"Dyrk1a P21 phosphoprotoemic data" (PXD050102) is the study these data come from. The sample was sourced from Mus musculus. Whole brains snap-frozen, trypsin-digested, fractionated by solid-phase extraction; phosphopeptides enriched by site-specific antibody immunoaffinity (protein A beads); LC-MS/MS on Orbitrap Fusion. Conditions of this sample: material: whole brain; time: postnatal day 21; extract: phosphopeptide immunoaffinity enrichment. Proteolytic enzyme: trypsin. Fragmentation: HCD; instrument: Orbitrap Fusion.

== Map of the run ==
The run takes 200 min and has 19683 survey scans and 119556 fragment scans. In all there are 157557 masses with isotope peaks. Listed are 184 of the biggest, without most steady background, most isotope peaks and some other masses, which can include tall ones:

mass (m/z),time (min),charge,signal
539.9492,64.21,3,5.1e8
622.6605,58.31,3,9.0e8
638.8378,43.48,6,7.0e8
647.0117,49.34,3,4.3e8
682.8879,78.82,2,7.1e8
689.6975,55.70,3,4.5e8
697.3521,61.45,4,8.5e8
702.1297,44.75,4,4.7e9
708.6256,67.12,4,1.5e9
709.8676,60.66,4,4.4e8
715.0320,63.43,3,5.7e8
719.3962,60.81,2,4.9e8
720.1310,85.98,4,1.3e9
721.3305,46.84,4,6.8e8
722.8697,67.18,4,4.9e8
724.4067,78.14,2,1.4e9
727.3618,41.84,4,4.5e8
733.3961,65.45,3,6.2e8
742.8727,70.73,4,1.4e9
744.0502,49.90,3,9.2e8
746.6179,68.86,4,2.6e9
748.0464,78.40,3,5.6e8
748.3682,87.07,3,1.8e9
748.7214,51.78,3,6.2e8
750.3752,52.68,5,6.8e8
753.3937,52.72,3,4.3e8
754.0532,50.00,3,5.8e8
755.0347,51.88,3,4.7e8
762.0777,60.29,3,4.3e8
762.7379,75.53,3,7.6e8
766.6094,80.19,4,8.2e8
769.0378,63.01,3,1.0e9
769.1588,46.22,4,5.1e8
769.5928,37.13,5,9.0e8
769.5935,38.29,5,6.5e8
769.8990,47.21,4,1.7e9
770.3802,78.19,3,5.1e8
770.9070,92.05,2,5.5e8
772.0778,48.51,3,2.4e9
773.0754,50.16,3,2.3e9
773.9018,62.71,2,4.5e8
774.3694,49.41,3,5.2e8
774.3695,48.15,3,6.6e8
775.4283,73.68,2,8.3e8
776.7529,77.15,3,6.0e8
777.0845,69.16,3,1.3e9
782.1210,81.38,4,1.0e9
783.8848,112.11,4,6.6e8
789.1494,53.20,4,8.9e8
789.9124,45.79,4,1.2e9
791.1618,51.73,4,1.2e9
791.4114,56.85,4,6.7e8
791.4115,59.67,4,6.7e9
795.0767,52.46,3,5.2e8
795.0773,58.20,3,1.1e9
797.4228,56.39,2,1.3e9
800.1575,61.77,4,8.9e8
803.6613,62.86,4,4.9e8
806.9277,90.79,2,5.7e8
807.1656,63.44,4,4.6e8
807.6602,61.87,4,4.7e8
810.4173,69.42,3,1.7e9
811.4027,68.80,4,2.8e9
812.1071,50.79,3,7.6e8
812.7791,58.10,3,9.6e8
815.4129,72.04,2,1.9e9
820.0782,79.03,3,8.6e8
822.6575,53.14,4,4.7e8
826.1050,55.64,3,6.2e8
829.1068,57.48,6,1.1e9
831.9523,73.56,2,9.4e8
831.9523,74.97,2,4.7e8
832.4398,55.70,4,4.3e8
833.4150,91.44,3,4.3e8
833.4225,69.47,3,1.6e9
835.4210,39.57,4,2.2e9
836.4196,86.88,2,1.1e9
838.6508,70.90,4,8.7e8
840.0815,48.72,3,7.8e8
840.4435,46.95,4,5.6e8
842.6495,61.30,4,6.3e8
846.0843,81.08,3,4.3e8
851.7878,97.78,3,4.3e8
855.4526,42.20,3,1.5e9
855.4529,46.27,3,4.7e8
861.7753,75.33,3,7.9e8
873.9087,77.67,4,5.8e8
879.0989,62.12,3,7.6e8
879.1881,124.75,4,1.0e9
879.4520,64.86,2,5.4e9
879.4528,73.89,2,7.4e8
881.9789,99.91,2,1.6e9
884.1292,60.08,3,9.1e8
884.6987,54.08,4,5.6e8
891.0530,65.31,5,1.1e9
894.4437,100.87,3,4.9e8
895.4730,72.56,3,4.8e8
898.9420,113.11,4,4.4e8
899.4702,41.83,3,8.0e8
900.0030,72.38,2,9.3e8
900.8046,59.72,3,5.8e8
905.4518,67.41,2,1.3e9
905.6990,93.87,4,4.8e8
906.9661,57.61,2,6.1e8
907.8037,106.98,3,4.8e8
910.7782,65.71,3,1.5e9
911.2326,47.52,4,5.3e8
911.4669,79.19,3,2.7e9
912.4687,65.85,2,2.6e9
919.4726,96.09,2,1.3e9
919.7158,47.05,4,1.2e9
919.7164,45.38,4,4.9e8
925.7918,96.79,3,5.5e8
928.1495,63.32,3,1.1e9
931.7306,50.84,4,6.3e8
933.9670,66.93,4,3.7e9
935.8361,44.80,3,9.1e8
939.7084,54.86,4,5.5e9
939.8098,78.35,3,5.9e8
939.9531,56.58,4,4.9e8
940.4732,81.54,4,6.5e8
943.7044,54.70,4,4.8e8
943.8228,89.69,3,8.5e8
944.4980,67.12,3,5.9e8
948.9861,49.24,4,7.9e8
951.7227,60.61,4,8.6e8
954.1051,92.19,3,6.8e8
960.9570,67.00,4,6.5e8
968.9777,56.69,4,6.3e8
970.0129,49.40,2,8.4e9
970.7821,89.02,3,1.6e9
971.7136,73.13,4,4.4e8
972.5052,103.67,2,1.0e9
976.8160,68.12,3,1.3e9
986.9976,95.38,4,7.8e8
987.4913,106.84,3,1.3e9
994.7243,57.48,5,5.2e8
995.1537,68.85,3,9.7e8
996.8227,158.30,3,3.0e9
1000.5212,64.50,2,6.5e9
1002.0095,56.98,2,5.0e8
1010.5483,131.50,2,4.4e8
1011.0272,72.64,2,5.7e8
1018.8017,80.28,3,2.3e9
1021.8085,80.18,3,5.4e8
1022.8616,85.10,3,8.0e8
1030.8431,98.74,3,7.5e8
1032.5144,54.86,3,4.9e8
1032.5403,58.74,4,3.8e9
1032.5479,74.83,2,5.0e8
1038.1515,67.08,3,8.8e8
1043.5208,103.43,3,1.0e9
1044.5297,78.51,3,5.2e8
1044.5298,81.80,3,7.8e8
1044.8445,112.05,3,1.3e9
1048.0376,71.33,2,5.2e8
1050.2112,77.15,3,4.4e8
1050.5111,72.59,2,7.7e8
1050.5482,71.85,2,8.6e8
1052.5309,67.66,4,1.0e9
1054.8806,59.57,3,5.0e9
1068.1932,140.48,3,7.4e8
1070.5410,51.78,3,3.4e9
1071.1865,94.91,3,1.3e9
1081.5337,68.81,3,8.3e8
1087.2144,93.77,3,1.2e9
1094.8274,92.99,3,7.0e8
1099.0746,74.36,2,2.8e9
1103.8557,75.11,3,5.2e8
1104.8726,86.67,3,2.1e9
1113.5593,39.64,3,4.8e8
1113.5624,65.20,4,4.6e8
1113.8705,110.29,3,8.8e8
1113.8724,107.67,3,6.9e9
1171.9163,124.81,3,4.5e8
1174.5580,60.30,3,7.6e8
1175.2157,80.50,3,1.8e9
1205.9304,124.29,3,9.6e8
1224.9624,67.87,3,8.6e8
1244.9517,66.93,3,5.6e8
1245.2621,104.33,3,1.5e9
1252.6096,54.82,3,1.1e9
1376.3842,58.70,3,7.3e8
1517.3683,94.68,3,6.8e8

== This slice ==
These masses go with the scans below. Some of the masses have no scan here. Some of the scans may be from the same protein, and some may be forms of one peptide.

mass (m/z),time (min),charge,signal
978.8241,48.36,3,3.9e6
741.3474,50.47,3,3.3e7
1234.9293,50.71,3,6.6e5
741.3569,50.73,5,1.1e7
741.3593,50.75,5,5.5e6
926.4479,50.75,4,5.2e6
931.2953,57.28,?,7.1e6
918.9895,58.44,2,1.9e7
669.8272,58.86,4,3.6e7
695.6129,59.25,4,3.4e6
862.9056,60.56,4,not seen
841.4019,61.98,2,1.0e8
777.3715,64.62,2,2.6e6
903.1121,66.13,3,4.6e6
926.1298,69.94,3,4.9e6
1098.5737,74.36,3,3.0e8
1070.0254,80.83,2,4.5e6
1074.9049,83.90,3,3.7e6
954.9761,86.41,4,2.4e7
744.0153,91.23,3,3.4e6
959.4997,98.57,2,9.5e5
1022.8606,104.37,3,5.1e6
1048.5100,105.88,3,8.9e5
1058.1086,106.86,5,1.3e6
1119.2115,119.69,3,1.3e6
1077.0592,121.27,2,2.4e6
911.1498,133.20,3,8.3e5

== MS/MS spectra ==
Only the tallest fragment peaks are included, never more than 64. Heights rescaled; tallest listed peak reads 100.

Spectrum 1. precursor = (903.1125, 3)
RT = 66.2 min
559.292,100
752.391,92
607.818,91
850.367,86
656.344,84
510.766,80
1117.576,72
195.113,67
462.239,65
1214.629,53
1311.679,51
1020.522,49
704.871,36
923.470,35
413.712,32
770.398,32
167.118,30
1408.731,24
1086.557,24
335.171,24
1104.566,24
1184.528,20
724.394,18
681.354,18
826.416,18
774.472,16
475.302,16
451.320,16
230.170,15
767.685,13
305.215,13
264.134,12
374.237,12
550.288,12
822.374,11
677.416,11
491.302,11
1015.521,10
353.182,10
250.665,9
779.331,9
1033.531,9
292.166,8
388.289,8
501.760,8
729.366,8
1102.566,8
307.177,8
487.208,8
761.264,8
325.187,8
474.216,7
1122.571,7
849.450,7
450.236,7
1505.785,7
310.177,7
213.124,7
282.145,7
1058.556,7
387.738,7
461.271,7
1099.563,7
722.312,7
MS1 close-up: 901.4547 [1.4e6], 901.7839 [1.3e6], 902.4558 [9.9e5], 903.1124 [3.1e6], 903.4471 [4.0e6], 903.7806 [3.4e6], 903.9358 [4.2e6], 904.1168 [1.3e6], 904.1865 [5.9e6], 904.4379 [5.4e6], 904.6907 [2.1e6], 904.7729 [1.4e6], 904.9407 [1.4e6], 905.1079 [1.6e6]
Identified fragments: y7 (729.37), y8 (826.42), y8²⁺ (413.71), y9 (923.47), y9²⁺ (462.24), y10 (1020.52), y10²⁺ (510.77), y11 (1117.58), y11²⁺ (559.29), y12 (1214.63), y12²⁺ (607.82), y13 (1311.68), y13²⁺ (656.34), y14 (1408.73), y14²⁺ (704.87), y15 (1505.79), b3 (722.31), b4 (779.33), b5 (850.37), y10-H2O²⁺ (501.76), y11-H2O (1099.56), y11-H2O²⁺ (550.29), b2-H3PO4 (461.27), b4-H3PO4 (681.35), b5-H3PO4 (752.39), b6-H3PO4 (849.45), b8-H3PO4 (1033.53), b9-H3PO4 (1104.57), b9-H2O (1184.53), a5 (822.37), int. PP-CO (167.12), int. PP (195.11), int. PPS-H2O (264.13), int. PPS (282.15), int. PPP (292.17), int. APPS (353.18), int. PPSAP (450.24), cleaved tag (305.22)
Possible identities:
  (tmtpro)-S(ph)SYGAPPSAPPPPPPPPPQGGSQR (fairly high)
From: Transmembrane protein 121B (Tmem121b, Q99MX7)

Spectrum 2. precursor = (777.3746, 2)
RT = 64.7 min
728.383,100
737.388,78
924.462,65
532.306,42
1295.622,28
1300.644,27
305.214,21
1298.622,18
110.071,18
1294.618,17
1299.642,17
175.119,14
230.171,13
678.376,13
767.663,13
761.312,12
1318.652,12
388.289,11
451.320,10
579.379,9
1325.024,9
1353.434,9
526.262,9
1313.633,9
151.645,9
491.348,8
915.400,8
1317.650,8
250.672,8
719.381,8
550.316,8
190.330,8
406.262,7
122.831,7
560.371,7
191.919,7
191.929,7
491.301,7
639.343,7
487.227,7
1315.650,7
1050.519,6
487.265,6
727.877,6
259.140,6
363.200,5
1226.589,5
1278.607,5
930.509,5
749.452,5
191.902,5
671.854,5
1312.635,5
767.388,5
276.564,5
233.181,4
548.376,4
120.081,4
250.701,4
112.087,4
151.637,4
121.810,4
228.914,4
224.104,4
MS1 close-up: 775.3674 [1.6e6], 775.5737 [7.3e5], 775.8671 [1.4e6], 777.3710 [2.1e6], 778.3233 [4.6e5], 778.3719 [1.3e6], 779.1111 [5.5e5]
Identified fragments: y1 (175.12), y3 (363.20), y4 (526.26), y5 (639.34), y8 (924.46), b1 (406.26), b6 (915.40), y2-NH3 (259.14), b3-H3PO4 (532.31), b7-H3PO4 (930.51), precursor-H3PO4²⁺ (728.38), immonium R-NH3 (112.09), cleaved tag (305.21)
Possible identities:
  (tmtpro)-TGS(ph)PGMIYSTR (high)
From: Voltage-gated potassium channel subunit beta-2 (Kcnab2, P62482)

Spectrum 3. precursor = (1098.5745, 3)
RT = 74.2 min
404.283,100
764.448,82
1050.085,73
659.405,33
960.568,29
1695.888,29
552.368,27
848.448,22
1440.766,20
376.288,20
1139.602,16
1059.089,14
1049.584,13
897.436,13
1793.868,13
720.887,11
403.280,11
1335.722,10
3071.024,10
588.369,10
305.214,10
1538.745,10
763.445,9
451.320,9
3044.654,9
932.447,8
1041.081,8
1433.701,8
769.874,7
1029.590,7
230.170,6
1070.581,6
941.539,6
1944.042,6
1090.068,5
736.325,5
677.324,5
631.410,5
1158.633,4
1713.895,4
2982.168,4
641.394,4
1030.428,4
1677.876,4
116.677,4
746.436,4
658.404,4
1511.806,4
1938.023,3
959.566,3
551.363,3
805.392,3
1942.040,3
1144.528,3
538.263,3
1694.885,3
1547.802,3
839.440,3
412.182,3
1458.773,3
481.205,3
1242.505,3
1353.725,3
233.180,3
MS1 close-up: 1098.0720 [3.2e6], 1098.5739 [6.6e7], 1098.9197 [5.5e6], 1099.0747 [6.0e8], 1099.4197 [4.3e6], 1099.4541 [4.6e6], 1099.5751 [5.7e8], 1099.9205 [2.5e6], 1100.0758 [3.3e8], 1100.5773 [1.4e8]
Identified fragments: y16²⁺ (1041.08), b1 (404.28), b3 (588.37), b6 (959.57), b12²⁺ (805.39), b6-H2O (941.54), b12-H3PO4 (1511.81), a1 (376.29), cleaved tag (305.21)
Possible identities:
  (tmtpro)-VPSRTNSS(ph)PLEGISSESSWK(tmtpro)TTVR (low)
  (tmtpro)-VPSRTNS(ph)SPLEGISSESSWK(tmtpro)TTVR (very low)
From: Mucin 16 (Muc16, A0A140LJ72), if the peptide is right

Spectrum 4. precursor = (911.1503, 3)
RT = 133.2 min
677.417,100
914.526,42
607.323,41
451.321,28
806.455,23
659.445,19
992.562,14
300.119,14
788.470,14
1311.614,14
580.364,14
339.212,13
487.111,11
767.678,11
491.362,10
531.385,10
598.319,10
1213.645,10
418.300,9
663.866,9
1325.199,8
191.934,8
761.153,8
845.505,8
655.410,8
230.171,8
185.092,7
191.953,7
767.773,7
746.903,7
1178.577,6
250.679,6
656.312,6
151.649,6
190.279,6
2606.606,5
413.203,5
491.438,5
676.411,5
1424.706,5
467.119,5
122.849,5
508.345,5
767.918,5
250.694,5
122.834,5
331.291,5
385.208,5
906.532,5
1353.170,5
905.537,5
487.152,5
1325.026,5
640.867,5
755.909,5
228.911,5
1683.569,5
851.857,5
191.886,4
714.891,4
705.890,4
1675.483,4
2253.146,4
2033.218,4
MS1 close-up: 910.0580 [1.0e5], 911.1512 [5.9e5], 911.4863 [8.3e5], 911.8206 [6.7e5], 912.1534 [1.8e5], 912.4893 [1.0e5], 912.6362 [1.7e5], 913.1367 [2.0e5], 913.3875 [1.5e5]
Identified fragments: y1 (451.32), y2 (580.36), y3 (677.42), y3²⁺ (339.21), y4 (806.46), y5 (905.54), y6 (992.56), b1 (418.30), b2 (531.39), b3 (659.45), b5 (845.51), b9 (1311.61), b10 (1424.71), b6-H3PO4 (914.53), b8-H2O (1178.58), b9-H3PO4 (1213.65), int. PS (185.09), int. PSD (300.12), int. PSDI (413.20), int. S(ph)PSD (467.12), y5 isotope (906.53)
Possible identities:
  (tmtpro)-LLQEGS(ph)PSDITTLSVEPEK(tmtpro) (high)
From: Nuclear receptor coactivator 1 (Ncoa1, P70365)

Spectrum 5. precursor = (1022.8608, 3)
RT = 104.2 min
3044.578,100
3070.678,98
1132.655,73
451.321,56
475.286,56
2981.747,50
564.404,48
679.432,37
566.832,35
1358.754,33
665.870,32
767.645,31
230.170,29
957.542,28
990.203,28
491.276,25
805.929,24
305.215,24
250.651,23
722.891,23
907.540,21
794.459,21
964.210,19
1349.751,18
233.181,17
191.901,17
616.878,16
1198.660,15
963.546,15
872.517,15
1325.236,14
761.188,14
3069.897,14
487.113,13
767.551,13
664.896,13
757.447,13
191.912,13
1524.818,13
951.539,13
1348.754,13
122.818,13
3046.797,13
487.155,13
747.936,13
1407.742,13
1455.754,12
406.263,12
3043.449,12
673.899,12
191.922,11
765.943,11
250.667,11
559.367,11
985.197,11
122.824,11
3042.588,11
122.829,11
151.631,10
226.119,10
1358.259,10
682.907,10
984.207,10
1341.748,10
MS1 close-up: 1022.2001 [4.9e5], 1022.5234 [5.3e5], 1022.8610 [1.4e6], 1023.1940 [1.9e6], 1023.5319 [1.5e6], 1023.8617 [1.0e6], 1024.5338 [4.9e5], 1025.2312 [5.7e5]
Identified fragments: y1 (451.32), y2 (564.40), y3 (679.43), y4 (794.46), y5 (907.54), y7 (1132.66), y7²⁺ (566.83), y9 (1358.75), b1 (406.26), b6²⁺ (665.87), b7²⁺ (722.89), b2-H3PO4 (475.29), b5-H3PO4²⁺ (559.37), b6-H3PO4²⁺ (616.88), b7-H3PO4²⁺ (673.90), b9-H3PO4²⁺ (805.93), precursor-H3PO4³⁺ (990.20), int. PQ (226.12), int. PLK(tmtpro)DN (872.52), cleaved tag (305.22)
Possible identities:
  (tmtpro)-TS(ph)PLK(tmtpro)DNPS(ph)PEPQLDDIK(tmtpro) (high)
From: ELL-associated factor 1 (Eaf1, Q9D4C5)

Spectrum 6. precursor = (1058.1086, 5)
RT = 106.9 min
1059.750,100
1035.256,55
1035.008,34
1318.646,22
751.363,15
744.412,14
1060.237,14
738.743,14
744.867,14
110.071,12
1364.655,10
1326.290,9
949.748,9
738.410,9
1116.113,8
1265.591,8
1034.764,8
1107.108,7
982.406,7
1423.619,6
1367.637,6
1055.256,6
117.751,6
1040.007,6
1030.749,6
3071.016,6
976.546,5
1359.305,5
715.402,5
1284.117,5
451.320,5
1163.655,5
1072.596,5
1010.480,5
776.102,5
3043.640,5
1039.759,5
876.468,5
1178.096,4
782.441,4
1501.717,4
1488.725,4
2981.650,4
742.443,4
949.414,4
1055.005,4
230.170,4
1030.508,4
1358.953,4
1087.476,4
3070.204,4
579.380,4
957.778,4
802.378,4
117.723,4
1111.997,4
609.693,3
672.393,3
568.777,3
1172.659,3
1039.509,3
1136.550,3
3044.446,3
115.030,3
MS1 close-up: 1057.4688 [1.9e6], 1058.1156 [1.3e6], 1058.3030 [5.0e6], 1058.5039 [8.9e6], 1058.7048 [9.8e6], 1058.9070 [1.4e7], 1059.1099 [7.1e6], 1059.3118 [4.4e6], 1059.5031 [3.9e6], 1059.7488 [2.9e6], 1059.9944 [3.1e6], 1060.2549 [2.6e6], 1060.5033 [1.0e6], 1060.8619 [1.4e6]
Identified fragments: -
Possible identities: unidentified

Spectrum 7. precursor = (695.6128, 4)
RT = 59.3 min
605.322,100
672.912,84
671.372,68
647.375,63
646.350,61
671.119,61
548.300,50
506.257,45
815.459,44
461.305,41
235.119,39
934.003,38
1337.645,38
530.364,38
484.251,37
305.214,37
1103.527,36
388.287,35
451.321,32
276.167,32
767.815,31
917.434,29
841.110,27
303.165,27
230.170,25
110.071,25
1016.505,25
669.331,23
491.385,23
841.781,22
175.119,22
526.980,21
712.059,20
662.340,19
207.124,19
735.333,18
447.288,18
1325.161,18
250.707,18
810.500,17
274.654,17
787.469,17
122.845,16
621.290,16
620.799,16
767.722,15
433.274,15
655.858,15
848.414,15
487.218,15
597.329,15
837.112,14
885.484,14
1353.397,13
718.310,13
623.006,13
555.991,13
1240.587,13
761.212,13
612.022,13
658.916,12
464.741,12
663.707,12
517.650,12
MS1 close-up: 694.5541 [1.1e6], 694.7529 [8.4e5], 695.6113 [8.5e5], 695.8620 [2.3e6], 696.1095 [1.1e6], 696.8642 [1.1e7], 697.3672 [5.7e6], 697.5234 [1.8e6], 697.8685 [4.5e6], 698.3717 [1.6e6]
Identified fragments: y1 (175.12), y2 (276.17), y4 (506.26), y5 (621.29), y6 (735.33), y7 (848.41), y12²⁺ (718.31), b1 (433.27), b2 (548.30), b3 (605.32), b5 (815.46), b7²⁺ (672.91), b9³⁺ (526.98), b10³⁺ (555.99), y8-H3PO4 (917.43), y9-H3PO4 (1016.51), y10-H3PO4 (1103.53), y11-H3PO4 (1240.59), y11-H3PO4²⁺ (620.80), y12-H3PO4 (1337.65), y12-H3PO4²⁺ (669.33), y13-H3PO4²⁺ (885.48), y14-H3PO4²⁺ (934.00), a5 (787.47), precursor-H3PO4⁴⁺ (671.12), int. PH-CO (207.12), int. PH (235.12), int. PK(tmtpro) (530.36), immonium H (110.07), cleaved tag (305.21), precursor-H3PO4⁴⁺ isotope (671.37)
Possible identities:
  (tmtpro)-QDGPLPK(tmtpro)PHSVS(ph)LNDTETR (high)
From: Vesicle-associated membrane protein-associated protein A (Vapa, Q9WV55)

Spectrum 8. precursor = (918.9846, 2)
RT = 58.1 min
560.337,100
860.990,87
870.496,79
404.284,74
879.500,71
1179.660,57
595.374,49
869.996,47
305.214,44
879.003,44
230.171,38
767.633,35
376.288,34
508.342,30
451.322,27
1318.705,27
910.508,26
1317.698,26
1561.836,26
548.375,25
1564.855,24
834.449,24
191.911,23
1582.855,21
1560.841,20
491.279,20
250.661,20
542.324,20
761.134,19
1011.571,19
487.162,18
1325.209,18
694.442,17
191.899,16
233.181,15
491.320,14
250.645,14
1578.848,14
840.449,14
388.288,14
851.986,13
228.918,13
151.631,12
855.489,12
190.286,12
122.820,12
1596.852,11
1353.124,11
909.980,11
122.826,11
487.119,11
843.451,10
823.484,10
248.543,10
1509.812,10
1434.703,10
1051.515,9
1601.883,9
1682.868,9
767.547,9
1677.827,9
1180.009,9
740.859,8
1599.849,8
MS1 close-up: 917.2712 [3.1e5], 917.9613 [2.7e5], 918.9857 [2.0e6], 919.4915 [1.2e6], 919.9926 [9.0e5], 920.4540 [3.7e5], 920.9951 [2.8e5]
Identified fragments: y1 (451.32), y2 (508.34), y3 (595.37), y4 (694.44), y5 (823.48), y6 (910.51), y7 (1011.57), y9 (1179.66), b1 (404.28), b2 (491.32), b3-H3PO4 (560.34), a1 (376.29), precursor-H3PO4²⁺ (870.00), precursor-H2O²⁺ (909.98), cleaved tag (305.21), precursor-H3PO4²⁺ isotope (870.50)
Possible identities:
  (tmtpro)-VSS(ph)PATSEVSGK(tmtpro) (high)
From: Tetratricopeptide repeat protein 28 (Ttc28, Q80XJ3)

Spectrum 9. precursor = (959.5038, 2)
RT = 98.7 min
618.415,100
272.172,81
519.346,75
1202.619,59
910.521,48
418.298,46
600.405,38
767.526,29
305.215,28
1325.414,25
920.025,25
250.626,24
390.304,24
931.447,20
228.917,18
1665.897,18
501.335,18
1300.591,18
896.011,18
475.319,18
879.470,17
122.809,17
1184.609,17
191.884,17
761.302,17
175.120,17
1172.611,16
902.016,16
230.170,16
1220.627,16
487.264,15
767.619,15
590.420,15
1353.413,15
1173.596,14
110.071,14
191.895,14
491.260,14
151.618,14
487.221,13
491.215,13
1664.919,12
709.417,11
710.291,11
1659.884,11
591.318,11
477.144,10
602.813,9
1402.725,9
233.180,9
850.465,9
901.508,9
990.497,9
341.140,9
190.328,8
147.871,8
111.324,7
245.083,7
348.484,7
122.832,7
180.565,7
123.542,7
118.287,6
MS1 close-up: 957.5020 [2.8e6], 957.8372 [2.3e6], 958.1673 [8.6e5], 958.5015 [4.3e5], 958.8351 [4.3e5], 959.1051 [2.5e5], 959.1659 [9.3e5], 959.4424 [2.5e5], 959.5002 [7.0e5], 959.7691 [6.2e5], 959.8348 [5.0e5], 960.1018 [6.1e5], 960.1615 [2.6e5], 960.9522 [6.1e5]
Identified fragments: y1 (175.12), y2 (272.17), y6 (710.29), y12 (1300.59), b1 (418.30), b2 (519.35), b3 (618.42), y9-H3PO4 (879.47), y12-H3PO4 (1202.62), y14-H3PO4 (1402.73), b2-H2O (501.34), b3-H2O (600.41), a1 (390.30), a3 (590.42), precursor-H3PO4²⁺ (910.52), int. PPEGPL (591.32), cleaved tag (305.22)
Possible identities:
  (tmtpro)-ITVPPEGPLPSSS(ph)PR (fairly high)
  (tmtpro)-ITVPPEGPLPSS(ph)SPR (very low)
  (tmtpro)-ITVPPEGPLPS(ph)SSPR (very low)
From: Tuberin (Tsc2, Q61037)

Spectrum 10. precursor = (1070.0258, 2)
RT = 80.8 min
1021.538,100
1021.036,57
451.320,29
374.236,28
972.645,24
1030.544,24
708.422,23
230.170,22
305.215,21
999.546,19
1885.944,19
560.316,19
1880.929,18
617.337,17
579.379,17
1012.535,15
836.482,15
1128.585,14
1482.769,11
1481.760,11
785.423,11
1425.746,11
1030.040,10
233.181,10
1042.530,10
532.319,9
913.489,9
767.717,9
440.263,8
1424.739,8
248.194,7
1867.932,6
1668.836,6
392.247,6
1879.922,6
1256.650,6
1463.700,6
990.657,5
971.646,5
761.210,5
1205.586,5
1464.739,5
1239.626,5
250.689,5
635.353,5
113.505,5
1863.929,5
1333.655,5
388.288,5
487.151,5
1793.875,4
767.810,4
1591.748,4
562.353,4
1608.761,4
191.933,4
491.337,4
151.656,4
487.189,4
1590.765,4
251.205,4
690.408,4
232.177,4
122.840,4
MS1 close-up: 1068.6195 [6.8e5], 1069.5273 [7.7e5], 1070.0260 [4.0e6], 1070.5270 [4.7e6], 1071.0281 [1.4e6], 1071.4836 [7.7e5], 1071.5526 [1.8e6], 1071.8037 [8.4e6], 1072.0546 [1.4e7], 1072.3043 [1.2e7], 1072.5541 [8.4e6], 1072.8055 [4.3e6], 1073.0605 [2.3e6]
Identified fragments: y1 (451.32), y2 (579.38), y3 (708.42), y4 (836.48), y5 (999.55), y6 (1128.59), y7 (1256.65), y9 (1424.74), y10 (1481.76), y2-NH3 (562.35), y3-H2O (690.41), y7-NH3 (1239.63), y10-NH3 (1464.74), b2-H3PO4 (560.32), b3-H3PO4 (617.34), b5-H3PO4 (785.42), b6-H3PO4 (913.49), b7-H3PO4 (1042.53), b8-H3PO4 (1205.59), b9-H3PO4 (1333.66), b11-H3PO4 (1590.77), precursor-H3PO4²⁺ (1021.04), cleaved tag (305.22), precursor-H3PO4²⁺ isotope (1021.54), y9 isotope (1425.75), y10 isotope (1482.77)
Possible identities:
  (tmtpro)-S(ph)WGPAQEYQEQK(tmtpro) (high)
From: F-actin-uncapping protein LRRC16A (Carmil1, Q6EDY6)

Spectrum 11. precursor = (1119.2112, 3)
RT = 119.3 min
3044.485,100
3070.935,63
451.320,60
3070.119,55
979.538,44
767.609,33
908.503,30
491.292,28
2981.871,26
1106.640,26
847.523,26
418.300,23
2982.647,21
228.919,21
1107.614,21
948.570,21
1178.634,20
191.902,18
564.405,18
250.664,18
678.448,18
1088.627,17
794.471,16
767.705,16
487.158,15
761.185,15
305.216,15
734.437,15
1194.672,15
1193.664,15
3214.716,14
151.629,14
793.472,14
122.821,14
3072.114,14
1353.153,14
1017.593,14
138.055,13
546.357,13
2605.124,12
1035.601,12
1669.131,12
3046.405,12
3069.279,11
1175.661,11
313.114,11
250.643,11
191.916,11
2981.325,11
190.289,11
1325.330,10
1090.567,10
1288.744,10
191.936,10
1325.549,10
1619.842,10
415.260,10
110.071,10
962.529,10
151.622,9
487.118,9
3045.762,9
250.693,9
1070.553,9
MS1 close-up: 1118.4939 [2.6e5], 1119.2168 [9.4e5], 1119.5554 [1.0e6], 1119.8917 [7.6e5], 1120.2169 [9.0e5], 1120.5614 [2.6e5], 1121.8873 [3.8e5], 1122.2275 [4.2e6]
Identified fragments: y1 (451.32), y2 (564.41), y3 (678.45), y4 (793.47), y5 (908.50), y6 (979.54), y8 (1178.63), b1 (418.30), b2 (546.36), b4 (734.44), b5 (847.52), b6 (948.57), b7 (1035.60), b8 (1106.64), b9 (1193.66), y7-NH3 (1090.57), b7-H2O (1017.59), b8-H2O (1088.63), b9-H2O (1175.66), b10-H2O (1288.74), b14-NH3 (1619.84), cleaved tag (305.22), b9 isotope (1194.67)
Possible identities:
  (tmtpro)-IQTSLTSASLGSADENS(ph)MAQADDNLK(tmtpro) (low)
  (tmtpro)-IQTSLTSASLGS(ph)ADENSMAQADDNLK(tmtpro) (low)
From: Tuberin (Tsc2, Q61037)

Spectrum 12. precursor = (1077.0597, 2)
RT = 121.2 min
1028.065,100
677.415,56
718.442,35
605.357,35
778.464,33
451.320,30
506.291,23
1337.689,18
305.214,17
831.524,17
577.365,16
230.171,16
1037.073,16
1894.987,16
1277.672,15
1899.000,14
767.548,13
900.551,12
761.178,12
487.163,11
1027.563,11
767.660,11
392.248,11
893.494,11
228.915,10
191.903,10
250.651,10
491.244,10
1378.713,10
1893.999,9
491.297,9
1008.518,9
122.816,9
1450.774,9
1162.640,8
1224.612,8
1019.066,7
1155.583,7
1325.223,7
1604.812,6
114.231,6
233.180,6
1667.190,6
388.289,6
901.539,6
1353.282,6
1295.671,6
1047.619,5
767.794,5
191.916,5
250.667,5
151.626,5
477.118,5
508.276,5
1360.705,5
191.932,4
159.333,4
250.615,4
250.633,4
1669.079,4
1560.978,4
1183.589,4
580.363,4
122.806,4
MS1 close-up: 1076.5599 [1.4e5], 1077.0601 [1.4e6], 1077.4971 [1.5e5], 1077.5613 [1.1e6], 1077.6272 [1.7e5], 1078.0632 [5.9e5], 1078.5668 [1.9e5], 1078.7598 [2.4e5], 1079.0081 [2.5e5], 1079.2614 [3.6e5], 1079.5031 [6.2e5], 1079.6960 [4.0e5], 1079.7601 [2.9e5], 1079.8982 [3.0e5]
Identified fragments: y1 (451.32), y2 (580.36), y3 (677.42), y4 (778.46), y5 (893.49), y6 (1008.52), y7 (1155.58), b1 (392.25), b2 (506.29), b3 (605.36), b4 (718.44), b5 (831.52), y8-H3PO4 (1224.61), y9-H3PO4 (1337.69), y10-H3PO4 (1450.77), b6-H3PO4 (900.55), b7-H3PO4 (1047.62), b8-H3PO4 (1162.64), b9-H3PO4 (1277.67), b10-H3PO4 (1378.71), b12-H3PO4 (1604.81), a3 (577.37), precursor-H3PO4²⁺ (1028.07), cleaved tag (305.21)
Possible identities:
  (tmtpro)-SNVLLS(ph)FDDTPEK(tmtpro) (high)
From: Tuberin (Tsc2, Q61037)

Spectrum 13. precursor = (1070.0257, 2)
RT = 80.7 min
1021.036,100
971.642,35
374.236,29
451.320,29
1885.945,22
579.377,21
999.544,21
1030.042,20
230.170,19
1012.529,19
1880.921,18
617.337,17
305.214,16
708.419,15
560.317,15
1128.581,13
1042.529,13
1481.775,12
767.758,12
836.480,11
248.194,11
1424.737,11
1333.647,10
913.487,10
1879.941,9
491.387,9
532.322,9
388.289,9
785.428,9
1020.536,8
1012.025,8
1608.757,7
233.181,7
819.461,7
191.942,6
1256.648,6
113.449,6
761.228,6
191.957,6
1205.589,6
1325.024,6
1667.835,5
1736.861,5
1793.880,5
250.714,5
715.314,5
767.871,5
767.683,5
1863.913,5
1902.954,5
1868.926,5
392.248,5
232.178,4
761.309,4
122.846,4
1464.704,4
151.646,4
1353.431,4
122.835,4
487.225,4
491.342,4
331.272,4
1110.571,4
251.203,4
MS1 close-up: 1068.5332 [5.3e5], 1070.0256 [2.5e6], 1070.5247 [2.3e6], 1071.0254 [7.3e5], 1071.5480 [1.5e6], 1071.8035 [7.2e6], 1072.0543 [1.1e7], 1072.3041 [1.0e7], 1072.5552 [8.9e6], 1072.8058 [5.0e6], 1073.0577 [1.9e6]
The same precursor as scan 10 and at about the same time. The peaks in common include scan 10's y1, y2, y3, y4, y5, y6, y7 and y9.
Identified fragments: y1 (451.32), y2 (579.38), y3 (708.42), y4 (836.48), y5 (999.54), y6 (1128.58), y7 (1256.65), y9 (1424.74), y11 (1667.84), b3 (715.31), y4-NH3 (819.46), y6-H2O (1110.57), b2-H3PO4 (560.32), b3-H3PO4 (617.34), b5-H3PO4 (785.43), b6-H3PO4 (913.49), b7-H3PO4 (1042.53), b8-H3PO4 (1205.59), b9-H3PO4 (1333.65), precursor-H3PO4²⁺ (1021.04), cleaved tag (305.21)
Possible identities:
  (tmtpro)-S(ph)WGPAQEYQEQK(tmtpro) (high)
From: F-actin-uncapping protein LRRC16A (Carmil1, Q6EDY6)

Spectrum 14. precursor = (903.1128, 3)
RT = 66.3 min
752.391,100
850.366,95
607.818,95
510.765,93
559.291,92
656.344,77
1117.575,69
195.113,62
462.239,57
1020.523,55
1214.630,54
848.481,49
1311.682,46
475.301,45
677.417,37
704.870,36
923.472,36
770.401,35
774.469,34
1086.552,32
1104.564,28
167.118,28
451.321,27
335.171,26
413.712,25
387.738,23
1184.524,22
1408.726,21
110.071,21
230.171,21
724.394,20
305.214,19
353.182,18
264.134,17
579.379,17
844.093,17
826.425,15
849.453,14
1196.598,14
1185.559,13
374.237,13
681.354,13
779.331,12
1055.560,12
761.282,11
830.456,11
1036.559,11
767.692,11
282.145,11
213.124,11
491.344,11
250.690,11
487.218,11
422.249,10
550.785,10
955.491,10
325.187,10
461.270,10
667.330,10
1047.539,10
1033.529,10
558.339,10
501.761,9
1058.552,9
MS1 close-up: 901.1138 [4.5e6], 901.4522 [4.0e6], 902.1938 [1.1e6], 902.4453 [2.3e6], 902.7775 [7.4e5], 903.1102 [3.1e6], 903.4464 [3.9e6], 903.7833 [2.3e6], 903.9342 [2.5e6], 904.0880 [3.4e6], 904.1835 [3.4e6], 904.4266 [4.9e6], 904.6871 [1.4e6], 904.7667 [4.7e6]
The same precursor as scan 1 and at about the same time. The peaks in common include that scan's y11, y11²⁺, y12, y12²⁺, y13, y13²⁺, y14 and y14²⁺.
Identified fragments: y8 (826.43), y8²⁺ (413.71), y9 (923.47), y9²⁺ (462.24), y10 (1020.52), y10²⁺ (510.77), y11 (1117.58), y11²⁺ (559.29), y12 (1214.63), y12²⁺ (607.82), y13 (1311.68), y13²⁺ (656.34), y14 (1408.73), y14²⁺ (704.87), b4 (779.33), b5 (850.37), y10-H2O²⁺ (501.76), b2-H3PO4 (461.27), b4-H3PO4 (681.35), b5-H3PO4 (752.39), b8-H3PO4 (1033.53), b9-H3PO4 (1104.56), b9-H2O (1184.52), int. PP-CO (167.12), int. PP (195.11), int. PPS-H2O (264.13), int. PPS (282.15), int. APPS (353.18), cleaved tag (305.21)
Possible identities:
  (tmtpro)-S(ph)SYGAPPSAPPPPPPPPPQGGSQR (fairly high)
  (tmtpro)-SS(ph)YGAPPSAPPPPPPPPPQGGSQR (very low)
From: Transmembrane protein 121B (Tmem121b, Q99MX7)

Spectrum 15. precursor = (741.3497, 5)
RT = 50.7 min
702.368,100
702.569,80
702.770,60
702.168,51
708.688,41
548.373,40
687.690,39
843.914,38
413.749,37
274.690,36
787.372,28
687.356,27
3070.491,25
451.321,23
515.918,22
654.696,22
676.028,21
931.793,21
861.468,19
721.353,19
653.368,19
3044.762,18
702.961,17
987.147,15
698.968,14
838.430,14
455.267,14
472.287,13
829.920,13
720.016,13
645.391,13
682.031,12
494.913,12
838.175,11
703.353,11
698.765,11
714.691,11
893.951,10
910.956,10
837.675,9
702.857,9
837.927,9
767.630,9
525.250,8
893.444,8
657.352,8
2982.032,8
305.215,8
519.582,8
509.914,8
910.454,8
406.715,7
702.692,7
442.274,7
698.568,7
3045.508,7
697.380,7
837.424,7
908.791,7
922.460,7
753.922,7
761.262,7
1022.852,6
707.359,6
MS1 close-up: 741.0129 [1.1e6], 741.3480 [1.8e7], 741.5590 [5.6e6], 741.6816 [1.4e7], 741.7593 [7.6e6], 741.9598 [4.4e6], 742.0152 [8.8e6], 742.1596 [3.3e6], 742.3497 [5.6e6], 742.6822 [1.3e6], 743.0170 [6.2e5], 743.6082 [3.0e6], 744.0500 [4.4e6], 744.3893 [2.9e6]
Identified fragments: y1 (451.32), y2 (548.37), y2²⁺ (274.69), y4²⁺ (406.72), b1 (442.27), b10²⁺ (707.36), b11²⁺ (787.37), b11³⁺ (525.25), b12²⁺ (843.91), b13²⁺ (893.44), b24³⁺ (908.79), y14-H3PO4²⁺ (838.43), y16-H3PO4²⁺ (910.45), cleaved tag (305.22), b13²⁺ isotope (893.95), y16-H3PO4²⁺ isotope (910.96)
Possible identities:
  (tmtpro)-HSSEEARPQSC(cam)LVGSAIGRPGGEGS(ph)PS(ph)PK(tmtpro) (fairly high)
From: Serine/threonine-protein kinase PAK 6 (Pak6, Q3ULB5)

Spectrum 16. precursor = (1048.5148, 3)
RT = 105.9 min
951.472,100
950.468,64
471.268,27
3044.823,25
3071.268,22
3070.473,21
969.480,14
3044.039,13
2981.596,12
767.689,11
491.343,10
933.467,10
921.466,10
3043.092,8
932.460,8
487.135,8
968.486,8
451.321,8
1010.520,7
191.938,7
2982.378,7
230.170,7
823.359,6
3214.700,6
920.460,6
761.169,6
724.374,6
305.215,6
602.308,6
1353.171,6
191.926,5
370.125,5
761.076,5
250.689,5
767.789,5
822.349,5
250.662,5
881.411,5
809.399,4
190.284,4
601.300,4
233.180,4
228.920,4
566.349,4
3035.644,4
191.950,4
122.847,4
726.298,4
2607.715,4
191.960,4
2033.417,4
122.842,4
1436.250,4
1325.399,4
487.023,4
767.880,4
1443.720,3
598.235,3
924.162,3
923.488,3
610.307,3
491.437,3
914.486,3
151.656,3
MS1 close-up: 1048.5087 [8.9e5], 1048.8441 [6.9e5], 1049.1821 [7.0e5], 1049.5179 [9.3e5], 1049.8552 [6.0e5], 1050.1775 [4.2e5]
Identified fragments: -
Possible identities: no peptide assigned

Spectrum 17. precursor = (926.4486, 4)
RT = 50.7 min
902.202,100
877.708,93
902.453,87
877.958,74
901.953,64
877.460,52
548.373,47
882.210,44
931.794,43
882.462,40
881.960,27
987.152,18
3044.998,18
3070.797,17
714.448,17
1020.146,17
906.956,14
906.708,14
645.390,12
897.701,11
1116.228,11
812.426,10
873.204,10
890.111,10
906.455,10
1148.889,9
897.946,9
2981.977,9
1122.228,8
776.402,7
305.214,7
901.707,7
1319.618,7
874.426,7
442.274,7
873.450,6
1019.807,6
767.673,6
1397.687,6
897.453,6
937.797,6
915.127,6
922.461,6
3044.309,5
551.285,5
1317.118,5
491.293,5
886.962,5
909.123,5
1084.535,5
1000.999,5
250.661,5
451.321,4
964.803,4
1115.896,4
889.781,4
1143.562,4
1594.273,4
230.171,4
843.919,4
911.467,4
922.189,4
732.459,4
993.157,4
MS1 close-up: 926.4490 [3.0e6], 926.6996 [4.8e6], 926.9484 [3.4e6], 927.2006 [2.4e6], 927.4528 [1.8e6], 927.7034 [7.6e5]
Same neutral mass as scan 15, at another charge and at about the same time. Recurring here: scan 15's b1, b12²⁺, y1 and y2.
Identified fragments: y1 (451.32), y2 (548.37), y4 (812.43), b1 (442.27), b5 (874.43), b7²⁺ (551.29), b12²⁺ (843.92), b16²⁺ (1001.00), b19³⁺ (776.40), b23³⁺ (889.78), y4-H3PO4 (714.45), b7-NH3 (1084.54), precursor-H3PO4⁴⁺ (901.95), precursor-NH3⁴⁺ (922.19), cleaved tag (305.21), b23³⁺ isotope (890.11), precursor-H3PO4⁴⁺ isotope (902.20), precursor-H3PO4⁴⁺ 2nd isotope (902.45)
Possible identities:
  (tmtpro)-HSSEEARPQSC(cam)LVGSAIGRPGGEGS(ph)PS(ph)PK(tmtpro) (fairly high)
From: Serine/threonine-protein kinase PAK 6 (Pak6, Q3ULB5)

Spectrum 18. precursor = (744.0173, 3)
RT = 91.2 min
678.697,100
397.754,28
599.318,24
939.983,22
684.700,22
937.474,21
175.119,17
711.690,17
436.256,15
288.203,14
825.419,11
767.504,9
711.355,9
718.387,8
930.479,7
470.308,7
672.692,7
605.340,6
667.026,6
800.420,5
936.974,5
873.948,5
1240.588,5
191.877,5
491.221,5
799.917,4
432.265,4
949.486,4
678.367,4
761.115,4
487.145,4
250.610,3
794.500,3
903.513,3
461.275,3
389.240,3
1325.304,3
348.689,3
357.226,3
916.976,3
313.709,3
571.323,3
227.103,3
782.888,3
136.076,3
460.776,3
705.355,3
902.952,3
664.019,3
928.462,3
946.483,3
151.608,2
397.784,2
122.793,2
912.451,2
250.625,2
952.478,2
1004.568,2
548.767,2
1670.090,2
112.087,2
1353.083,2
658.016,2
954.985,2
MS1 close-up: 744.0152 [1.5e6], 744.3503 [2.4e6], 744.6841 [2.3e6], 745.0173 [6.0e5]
Identified fragments: y1 (175.12), y2 (288.20), b1 (436.26), b2 (599.32), b4 (825.42), b5 (912.45), y3-H3PO4 (357.23), y4-H3PO4 (470.31), y5-H3PO4²⁺ (313.71), y7-H3PO4 (794.50), y7-H3PO4²⁺ (397.75), b3-H2O (678.37), b9-H3PO4 (1240.59), b12-H3PO4²⁺ (782.89), a2 (571.32), precursor-H3PO4³⁺ (711.36), immonium R-NH3 (112.09), immonium Y (136.08), precursor-H3PO4³⁺ isotope (711.69)
Possible identities:
  (tmtpro)-MYPESTTGS(ph)PARLS(ph)LR (medium)
  (tmtpro)-MYPEST(ph)TGSPARLS(ph)LR (very low)
  (tmtpro)-MYPESTT(ph)GSPARLS(ph)LR (very low)
From: Voltage-gated potassium channel subunit beta-2 (Kcnab2, P62482)

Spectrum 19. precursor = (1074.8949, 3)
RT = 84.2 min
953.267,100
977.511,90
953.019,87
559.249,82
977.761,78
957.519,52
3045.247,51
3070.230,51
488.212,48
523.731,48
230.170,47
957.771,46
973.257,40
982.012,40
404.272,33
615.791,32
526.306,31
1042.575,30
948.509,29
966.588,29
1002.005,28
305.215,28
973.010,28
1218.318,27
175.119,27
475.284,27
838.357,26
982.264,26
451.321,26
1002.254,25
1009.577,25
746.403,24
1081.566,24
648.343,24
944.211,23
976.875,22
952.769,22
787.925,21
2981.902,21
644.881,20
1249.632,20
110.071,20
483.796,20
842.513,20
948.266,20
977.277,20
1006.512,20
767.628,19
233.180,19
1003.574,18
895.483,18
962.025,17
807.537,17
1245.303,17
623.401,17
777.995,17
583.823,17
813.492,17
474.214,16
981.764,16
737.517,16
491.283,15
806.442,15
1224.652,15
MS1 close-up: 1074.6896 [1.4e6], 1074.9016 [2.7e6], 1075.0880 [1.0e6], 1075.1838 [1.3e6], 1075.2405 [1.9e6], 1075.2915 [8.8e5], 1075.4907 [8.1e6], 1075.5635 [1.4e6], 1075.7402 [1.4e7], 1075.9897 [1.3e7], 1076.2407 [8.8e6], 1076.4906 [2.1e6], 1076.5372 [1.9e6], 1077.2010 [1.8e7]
Identified fragments: y1 (175.12), y8²⁺ (644.88), b2-H3PO4 (475.28), cleaved tag (305.22)
Possible identities:
  (tmtpro)-TS(ph)PLK(tmtpro)DNPS(ph)PEPQLDDIK(tmtpro)R (low)
  (tmtpro)-T(ph)SPLK(tmtpro)DNPS(ph)PEPQLDDIK(tmtpro)R (very low)
From: ELL-associated factor 1 (Eaf1, Q9D4C5), if the peptide is right

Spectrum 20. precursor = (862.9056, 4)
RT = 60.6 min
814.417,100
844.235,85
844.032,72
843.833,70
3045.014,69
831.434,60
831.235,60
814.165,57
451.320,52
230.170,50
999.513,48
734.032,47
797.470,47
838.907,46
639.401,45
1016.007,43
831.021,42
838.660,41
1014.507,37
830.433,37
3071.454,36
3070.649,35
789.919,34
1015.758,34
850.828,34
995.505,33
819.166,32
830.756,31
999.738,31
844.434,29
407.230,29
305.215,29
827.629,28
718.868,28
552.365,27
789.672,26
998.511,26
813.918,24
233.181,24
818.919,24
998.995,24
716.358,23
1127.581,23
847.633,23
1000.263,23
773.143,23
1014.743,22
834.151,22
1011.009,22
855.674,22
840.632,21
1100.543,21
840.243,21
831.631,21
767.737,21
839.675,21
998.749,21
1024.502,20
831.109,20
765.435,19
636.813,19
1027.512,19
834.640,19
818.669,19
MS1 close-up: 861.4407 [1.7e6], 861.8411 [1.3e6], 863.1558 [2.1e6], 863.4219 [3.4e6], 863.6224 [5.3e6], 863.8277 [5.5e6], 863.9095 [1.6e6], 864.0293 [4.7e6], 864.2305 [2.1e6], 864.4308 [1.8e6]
Identified fragments: -
Possible identities: unknown

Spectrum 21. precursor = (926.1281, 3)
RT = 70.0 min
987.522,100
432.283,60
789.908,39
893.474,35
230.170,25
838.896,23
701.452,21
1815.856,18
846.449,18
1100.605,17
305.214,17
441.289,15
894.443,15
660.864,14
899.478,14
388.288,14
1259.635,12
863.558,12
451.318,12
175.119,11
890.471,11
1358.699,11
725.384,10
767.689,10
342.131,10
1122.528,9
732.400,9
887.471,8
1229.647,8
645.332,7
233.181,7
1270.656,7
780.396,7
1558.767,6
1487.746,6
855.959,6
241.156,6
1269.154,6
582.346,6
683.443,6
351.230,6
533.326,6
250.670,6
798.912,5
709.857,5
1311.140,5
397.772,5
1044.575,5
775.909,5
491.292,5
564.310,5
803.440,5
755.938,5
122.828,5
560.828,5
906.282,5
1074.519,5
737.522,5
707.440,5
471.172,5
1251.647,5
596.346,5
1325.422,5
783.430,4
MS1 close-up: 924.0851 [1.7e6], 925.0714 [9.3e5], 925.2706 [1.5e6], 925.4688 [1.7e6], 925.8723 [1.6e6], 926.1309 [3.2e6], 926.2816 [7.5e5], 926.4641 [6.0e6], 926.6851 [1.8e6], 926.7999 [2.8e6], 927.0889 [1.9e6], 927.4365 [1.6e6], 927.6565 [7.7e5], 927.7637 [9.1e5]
Identified fragments: y1 (175.12), y8 (732.40), y9 (803.44), y10 (890.47), y11 (987.52), y12 (1100.61), y13 (1229.65), y14 (1358.70), y15 (1487.75), y16 (1558.77), y18 (1815.86), b1 (737.52), b2²⁺ (397.77), b6²⁺ (645.33), b7²⁺ (709.86), b9²⁺ (838.90), b3-H3PO4 (863.56), b3-H3PO4²⁺ (432.28), b5-H3PO4²⁺ (560.83), b6-H3PO4²⁺ (596.35), b7-H3PO4²⁺ (660.86), b8-H3PO4²⁺ (725.38), b9-H3PO4²⁺ (789.91), b10-H3PO4²⁺ (846.45), precursor-H3PO4³⁺ (893.47), cleaved tag (305.21)
Possible identities:
  (tmtpro)-K(tmtpro)GS(ph)PC(cam)AEEELPSAATAAATAR (high)
From: Eomesodermin homolog (Eomes, O54839)

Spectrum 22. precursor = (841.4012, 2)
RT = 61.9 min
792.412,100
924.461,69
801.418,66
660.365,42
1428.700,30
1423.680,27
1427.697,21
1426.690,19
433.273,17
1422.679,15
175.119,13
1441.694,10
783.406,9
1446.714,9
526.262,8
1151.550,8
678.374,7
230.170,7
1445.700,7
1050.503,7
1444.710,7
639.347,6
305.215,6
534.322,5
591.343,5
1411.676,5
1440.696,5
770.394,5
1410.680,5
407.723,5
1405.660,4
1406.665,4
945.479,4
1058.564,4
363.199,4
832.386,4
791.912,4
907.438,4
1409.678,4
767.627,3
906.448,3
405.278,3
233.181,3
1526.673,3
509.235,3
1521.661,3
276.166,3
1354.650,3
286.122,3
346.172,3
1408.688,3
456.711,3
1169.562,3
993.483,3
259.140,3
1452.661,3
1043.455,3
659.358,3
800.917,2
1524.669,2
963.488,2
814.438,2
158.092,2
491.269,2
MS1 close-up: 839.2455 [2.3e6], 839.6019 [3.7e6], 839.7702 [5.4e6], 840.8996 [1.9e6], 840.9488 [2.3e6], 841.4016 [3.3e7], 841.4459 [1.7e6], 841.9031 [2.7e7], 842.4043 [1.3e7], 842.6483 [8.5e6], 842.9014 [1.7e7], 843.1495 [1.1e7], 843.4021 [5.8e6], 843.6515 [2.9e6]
Compared with scan 2, the neutral mass is about 128.05 Da heavier. The peaks in common include scan 2's y1, y3, y4, y5 and y8. Moved by the same mass: scan 2's b1 to 534.32 (b2 here), b6 to 1043.46 (b7 here).
Identified fragments: y1 (175.12), y2 (276.17), y3 (363.20), y4 (526.26), y5 (639.35), y6 (770.39), y8 (924.46), b1 (433.27), b2 (534.32), b3 (591.34), b7 (1043.46), y1-NH3 (158.09), y2-NH3 (259.14), y3-NH3 (346.17), y4-NH3 (509.24), y8-H2O (906.45), y8-NH3 (907.44), y9-H3PO4 (993.48), y10-H3PO4 (1050.50), y11-H3PO4 (1151.55), b4-H3PO4 (660.37), b6-H3PO4 (814.44), b7-H3PO4 (945.48), b8-H3PO4 (1058.56), a1 (405.28), precursor-H3PO4²⁺ (792.41), int. PGM (286.12), cleaved tag (305.22)
Possible identities:
  (tmtpro)-QTGS(ph)PGMIYSTR (high)
From: Voltage-gated potassium channel subunit beta-2 (Kcnab2, P62482)

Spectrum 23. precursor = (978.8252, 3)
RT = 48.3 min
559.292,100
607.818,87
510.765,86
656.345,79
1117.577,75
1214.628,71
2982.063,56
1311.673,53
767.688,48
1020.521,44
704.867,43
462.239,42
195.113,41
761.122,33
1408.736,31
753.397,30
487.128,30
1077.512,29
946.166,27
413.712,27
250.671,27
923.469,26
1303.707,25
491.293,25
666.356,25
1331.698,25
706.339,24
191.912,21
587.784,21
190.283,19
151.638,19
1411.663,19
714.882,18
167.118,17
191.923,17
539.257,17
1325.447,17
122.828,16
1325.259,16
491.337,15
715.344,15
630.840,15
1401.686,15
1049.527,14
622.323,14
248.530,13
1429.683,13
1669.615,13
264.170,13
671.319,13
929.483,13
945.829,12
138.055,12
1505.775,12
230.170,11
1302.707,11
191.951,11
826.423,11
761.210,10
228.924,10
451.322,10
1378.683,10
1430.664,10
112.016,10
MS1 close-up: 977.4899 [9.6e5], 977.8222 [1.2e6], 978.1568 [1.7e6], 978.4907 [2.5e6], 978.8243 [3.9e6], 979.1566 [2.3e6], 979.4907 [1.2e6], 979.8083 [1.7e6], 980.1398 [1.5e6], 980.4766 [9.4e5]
Relative to scan 14, this peptide measures about 227.14 Da heavier. Shared peaks include scan 14's y11, y11²⁺, y12, y12²⁺, y13, y13²⁺, y14 and y14²⁺. Shifted by that mass: that scan's b5 to 1077.51 (b7 here).
Identified fragments: y8 (826.42), y8²⁺ (413.71), y9 (923.47), y9²⁺ (462.24), y10 (1020.52), y10²⁺ (510.77), y11 (1117.58), y11²⁺ (559.29), y12 (1214.63), y12²⁺ (607.82), y13 (1311.67), y13²⁺ (656.35), y14 (1408.74), y14²⁺ (704.87), y15 (1505.78), y15²⁺ (753.40), y19²⁺ (929.48), b7 (1077.51), b7²⁺ (539.26), b8²⁺ (587.78), b11 (1429.68), b11²⁺ (715.34), b10-H3PO4²⁺ (630.84), b10-NH3²⁺ (671.32), b11-H3PO4 (1331.70), b11-H2O (1411.66), b11-H3PO4²⁺ (666.36), b11-H2O²⁺ (706.34), b12-H3PO4²⁺ (714.88), a11 (1401.69), precursor-H3PO4³⁺ (946.17), int. PP-CO (167.12), int. PP (195.11)
Possible identities:
  (tmtpro)-ARSS(ph)YGAPPSAPPPPPPPPPQGGSQR (low)
  (tmtpro)-ARS(ph)SYGAPPSAPPPPPPPPPQGGSQR (very low)
From: Transmembrane protein 121B (Tmem121b, Q99MX7)

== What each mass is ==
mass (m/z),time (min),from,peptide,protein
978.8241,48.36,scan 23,(tmtpro)-ARSS(ph)YGAPPSAPPPPPPPPPQGGSQR (site uncertain),Tmem121b
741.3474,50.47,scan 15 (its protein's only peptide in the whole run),(tmtpro)-HSSEEARPQSC(cam)LVGSAIGRPGGEGS(ph)PS(ph)PK(tmtpro),Pak6 (rests on one peptide)
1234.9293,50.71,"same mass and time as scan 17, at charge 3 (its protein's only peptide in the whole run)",(tmtpro)-HSSEEARPQSC(cam)LVGSAIGRPGGEGS(ph)PS(ph)PK(tmtpro),Pak6 (rests on one peptide)
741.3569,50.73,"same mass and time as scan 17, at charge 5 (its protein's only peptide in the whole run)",(tmtpro)-HSSEEARPQSC(cam)LVGSAIGRPGGEGS(ph)PS(ph)PK(tmtpro),Pak6 (rests on one peptide)
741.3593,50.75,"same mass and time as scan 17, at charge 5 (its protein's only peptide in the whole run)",(tmtpro)-HSSEEARPQSC(cam)LVGSAIGRPGGEGS(ph)PS(ph)PK(tmtpro),Pak6 (rests on one peptide)
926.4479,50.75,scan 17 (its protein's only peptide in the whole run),(tmtpro)-HSSEEARPQSC(cam)LVGSAIGRPGGEGS(ph)PS(ph)PK(tmtpro),Pak6 (rests on one peptide)
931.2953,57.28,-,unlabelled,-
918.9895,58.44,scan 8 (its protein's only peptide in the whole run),(tmtpro)-VSS(ph)PATSEVSGK(tmtpro),Ttc28 (rests on one peptide)
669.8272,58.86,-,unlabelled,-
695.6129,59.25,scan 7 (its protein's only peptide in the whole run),(tmtpro)-QDGPLPK(tmtpro)PHSVS(ph)LNDTETR,Vapa (rests on one peptide)
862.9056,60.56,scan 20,unlabelled,-
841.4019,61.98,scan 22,(tmtpro)-QTGS(ph)PGMIYSTR,Kcnab2
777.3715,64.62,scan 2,(tmtpro)-TGS(ph)PGMIYSTR,Kcnab2
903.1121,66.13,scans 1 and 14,(tmtpro)-S(ph)SYGAPPSAPPPPPPPPPQGGSQR,Tmem121b
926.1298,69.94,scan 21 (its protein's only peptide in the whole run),(tmtpro)-K(tmtpro)GS(ph)PC(cam)AEEELPSAATAAATAR,Eomes (rests on one peptide)
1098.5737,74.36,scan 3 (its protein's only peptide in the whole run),(tmtpro)-VPSRTNSS(ph)PLEGISSESSWK(tmtpro)TTVR (only a guess),"Muc16, if the peptide is right (rests on one peptide)"
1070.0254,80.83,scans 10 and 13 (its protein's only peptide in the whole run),(tmtpro)-S(ph)WGPAQEYQEQK(tmtpro),Carmil1 (rests on one peptide)
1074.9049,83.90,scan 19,(tmtpro)-TS(ph)PLK(tmtpro)DNPS(ph)PEPQLDDIK(tmtpro)R (uncertain),"Eaf1, if the peptide is right"
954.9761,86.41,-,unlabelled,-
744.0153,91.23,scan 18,(tmtpro)-MYPESTTGS(ph)PARLS(ph)LR (site uncertain),Kcnab2
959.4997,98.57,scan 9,(tmtpro)-ITVPPEGPLPSSS(ph)PR (site uncertain),Tsc2
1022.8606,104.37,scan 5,(tmtpro)-TS(ph)PLK(tmtpro)DNPS(ph)PEPQLDDIK(tmtpro),Eaf1
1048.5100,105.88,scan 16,unlabelled,-
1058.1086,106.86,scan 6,unlabelled,-
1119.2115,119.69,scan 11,(tmtpro)-IQTSLTSASLGSADENS(ph)MAQADDNLK(tmtpro) (site uncertain),Tsc2
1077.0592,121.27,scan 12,(tmtpro)-SNVLLS(ph)FDDTPEK(tmtpro),Tsc2
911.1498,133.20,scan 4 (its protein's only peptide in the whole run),(tmtpro)-LLQEGS(ph)PSDITTLSVEPEK(tmtpro),Ncoa1 (rests on one peptide)

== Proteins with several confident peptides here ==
- Scans 1, 14 and 23: 2 peptides of Transmembrane protein 121B (Tmem121b, Q99MX7). These scans cover residues 525-550 of its 572 residues.
- Scans 2, 18 and 22: 3 peptides of Voltage-gated potassium channel subunit beta-2 (Kcnab2, P62482). These scans cover residues 1-28 of its 367 residues.
- Scans 9, 11 and 12: 3 peptides of Tuberin (Tsc2, Q61037). These scans cover residues 918-930, 991-1016 and 1440-1454 of its 1814 residues.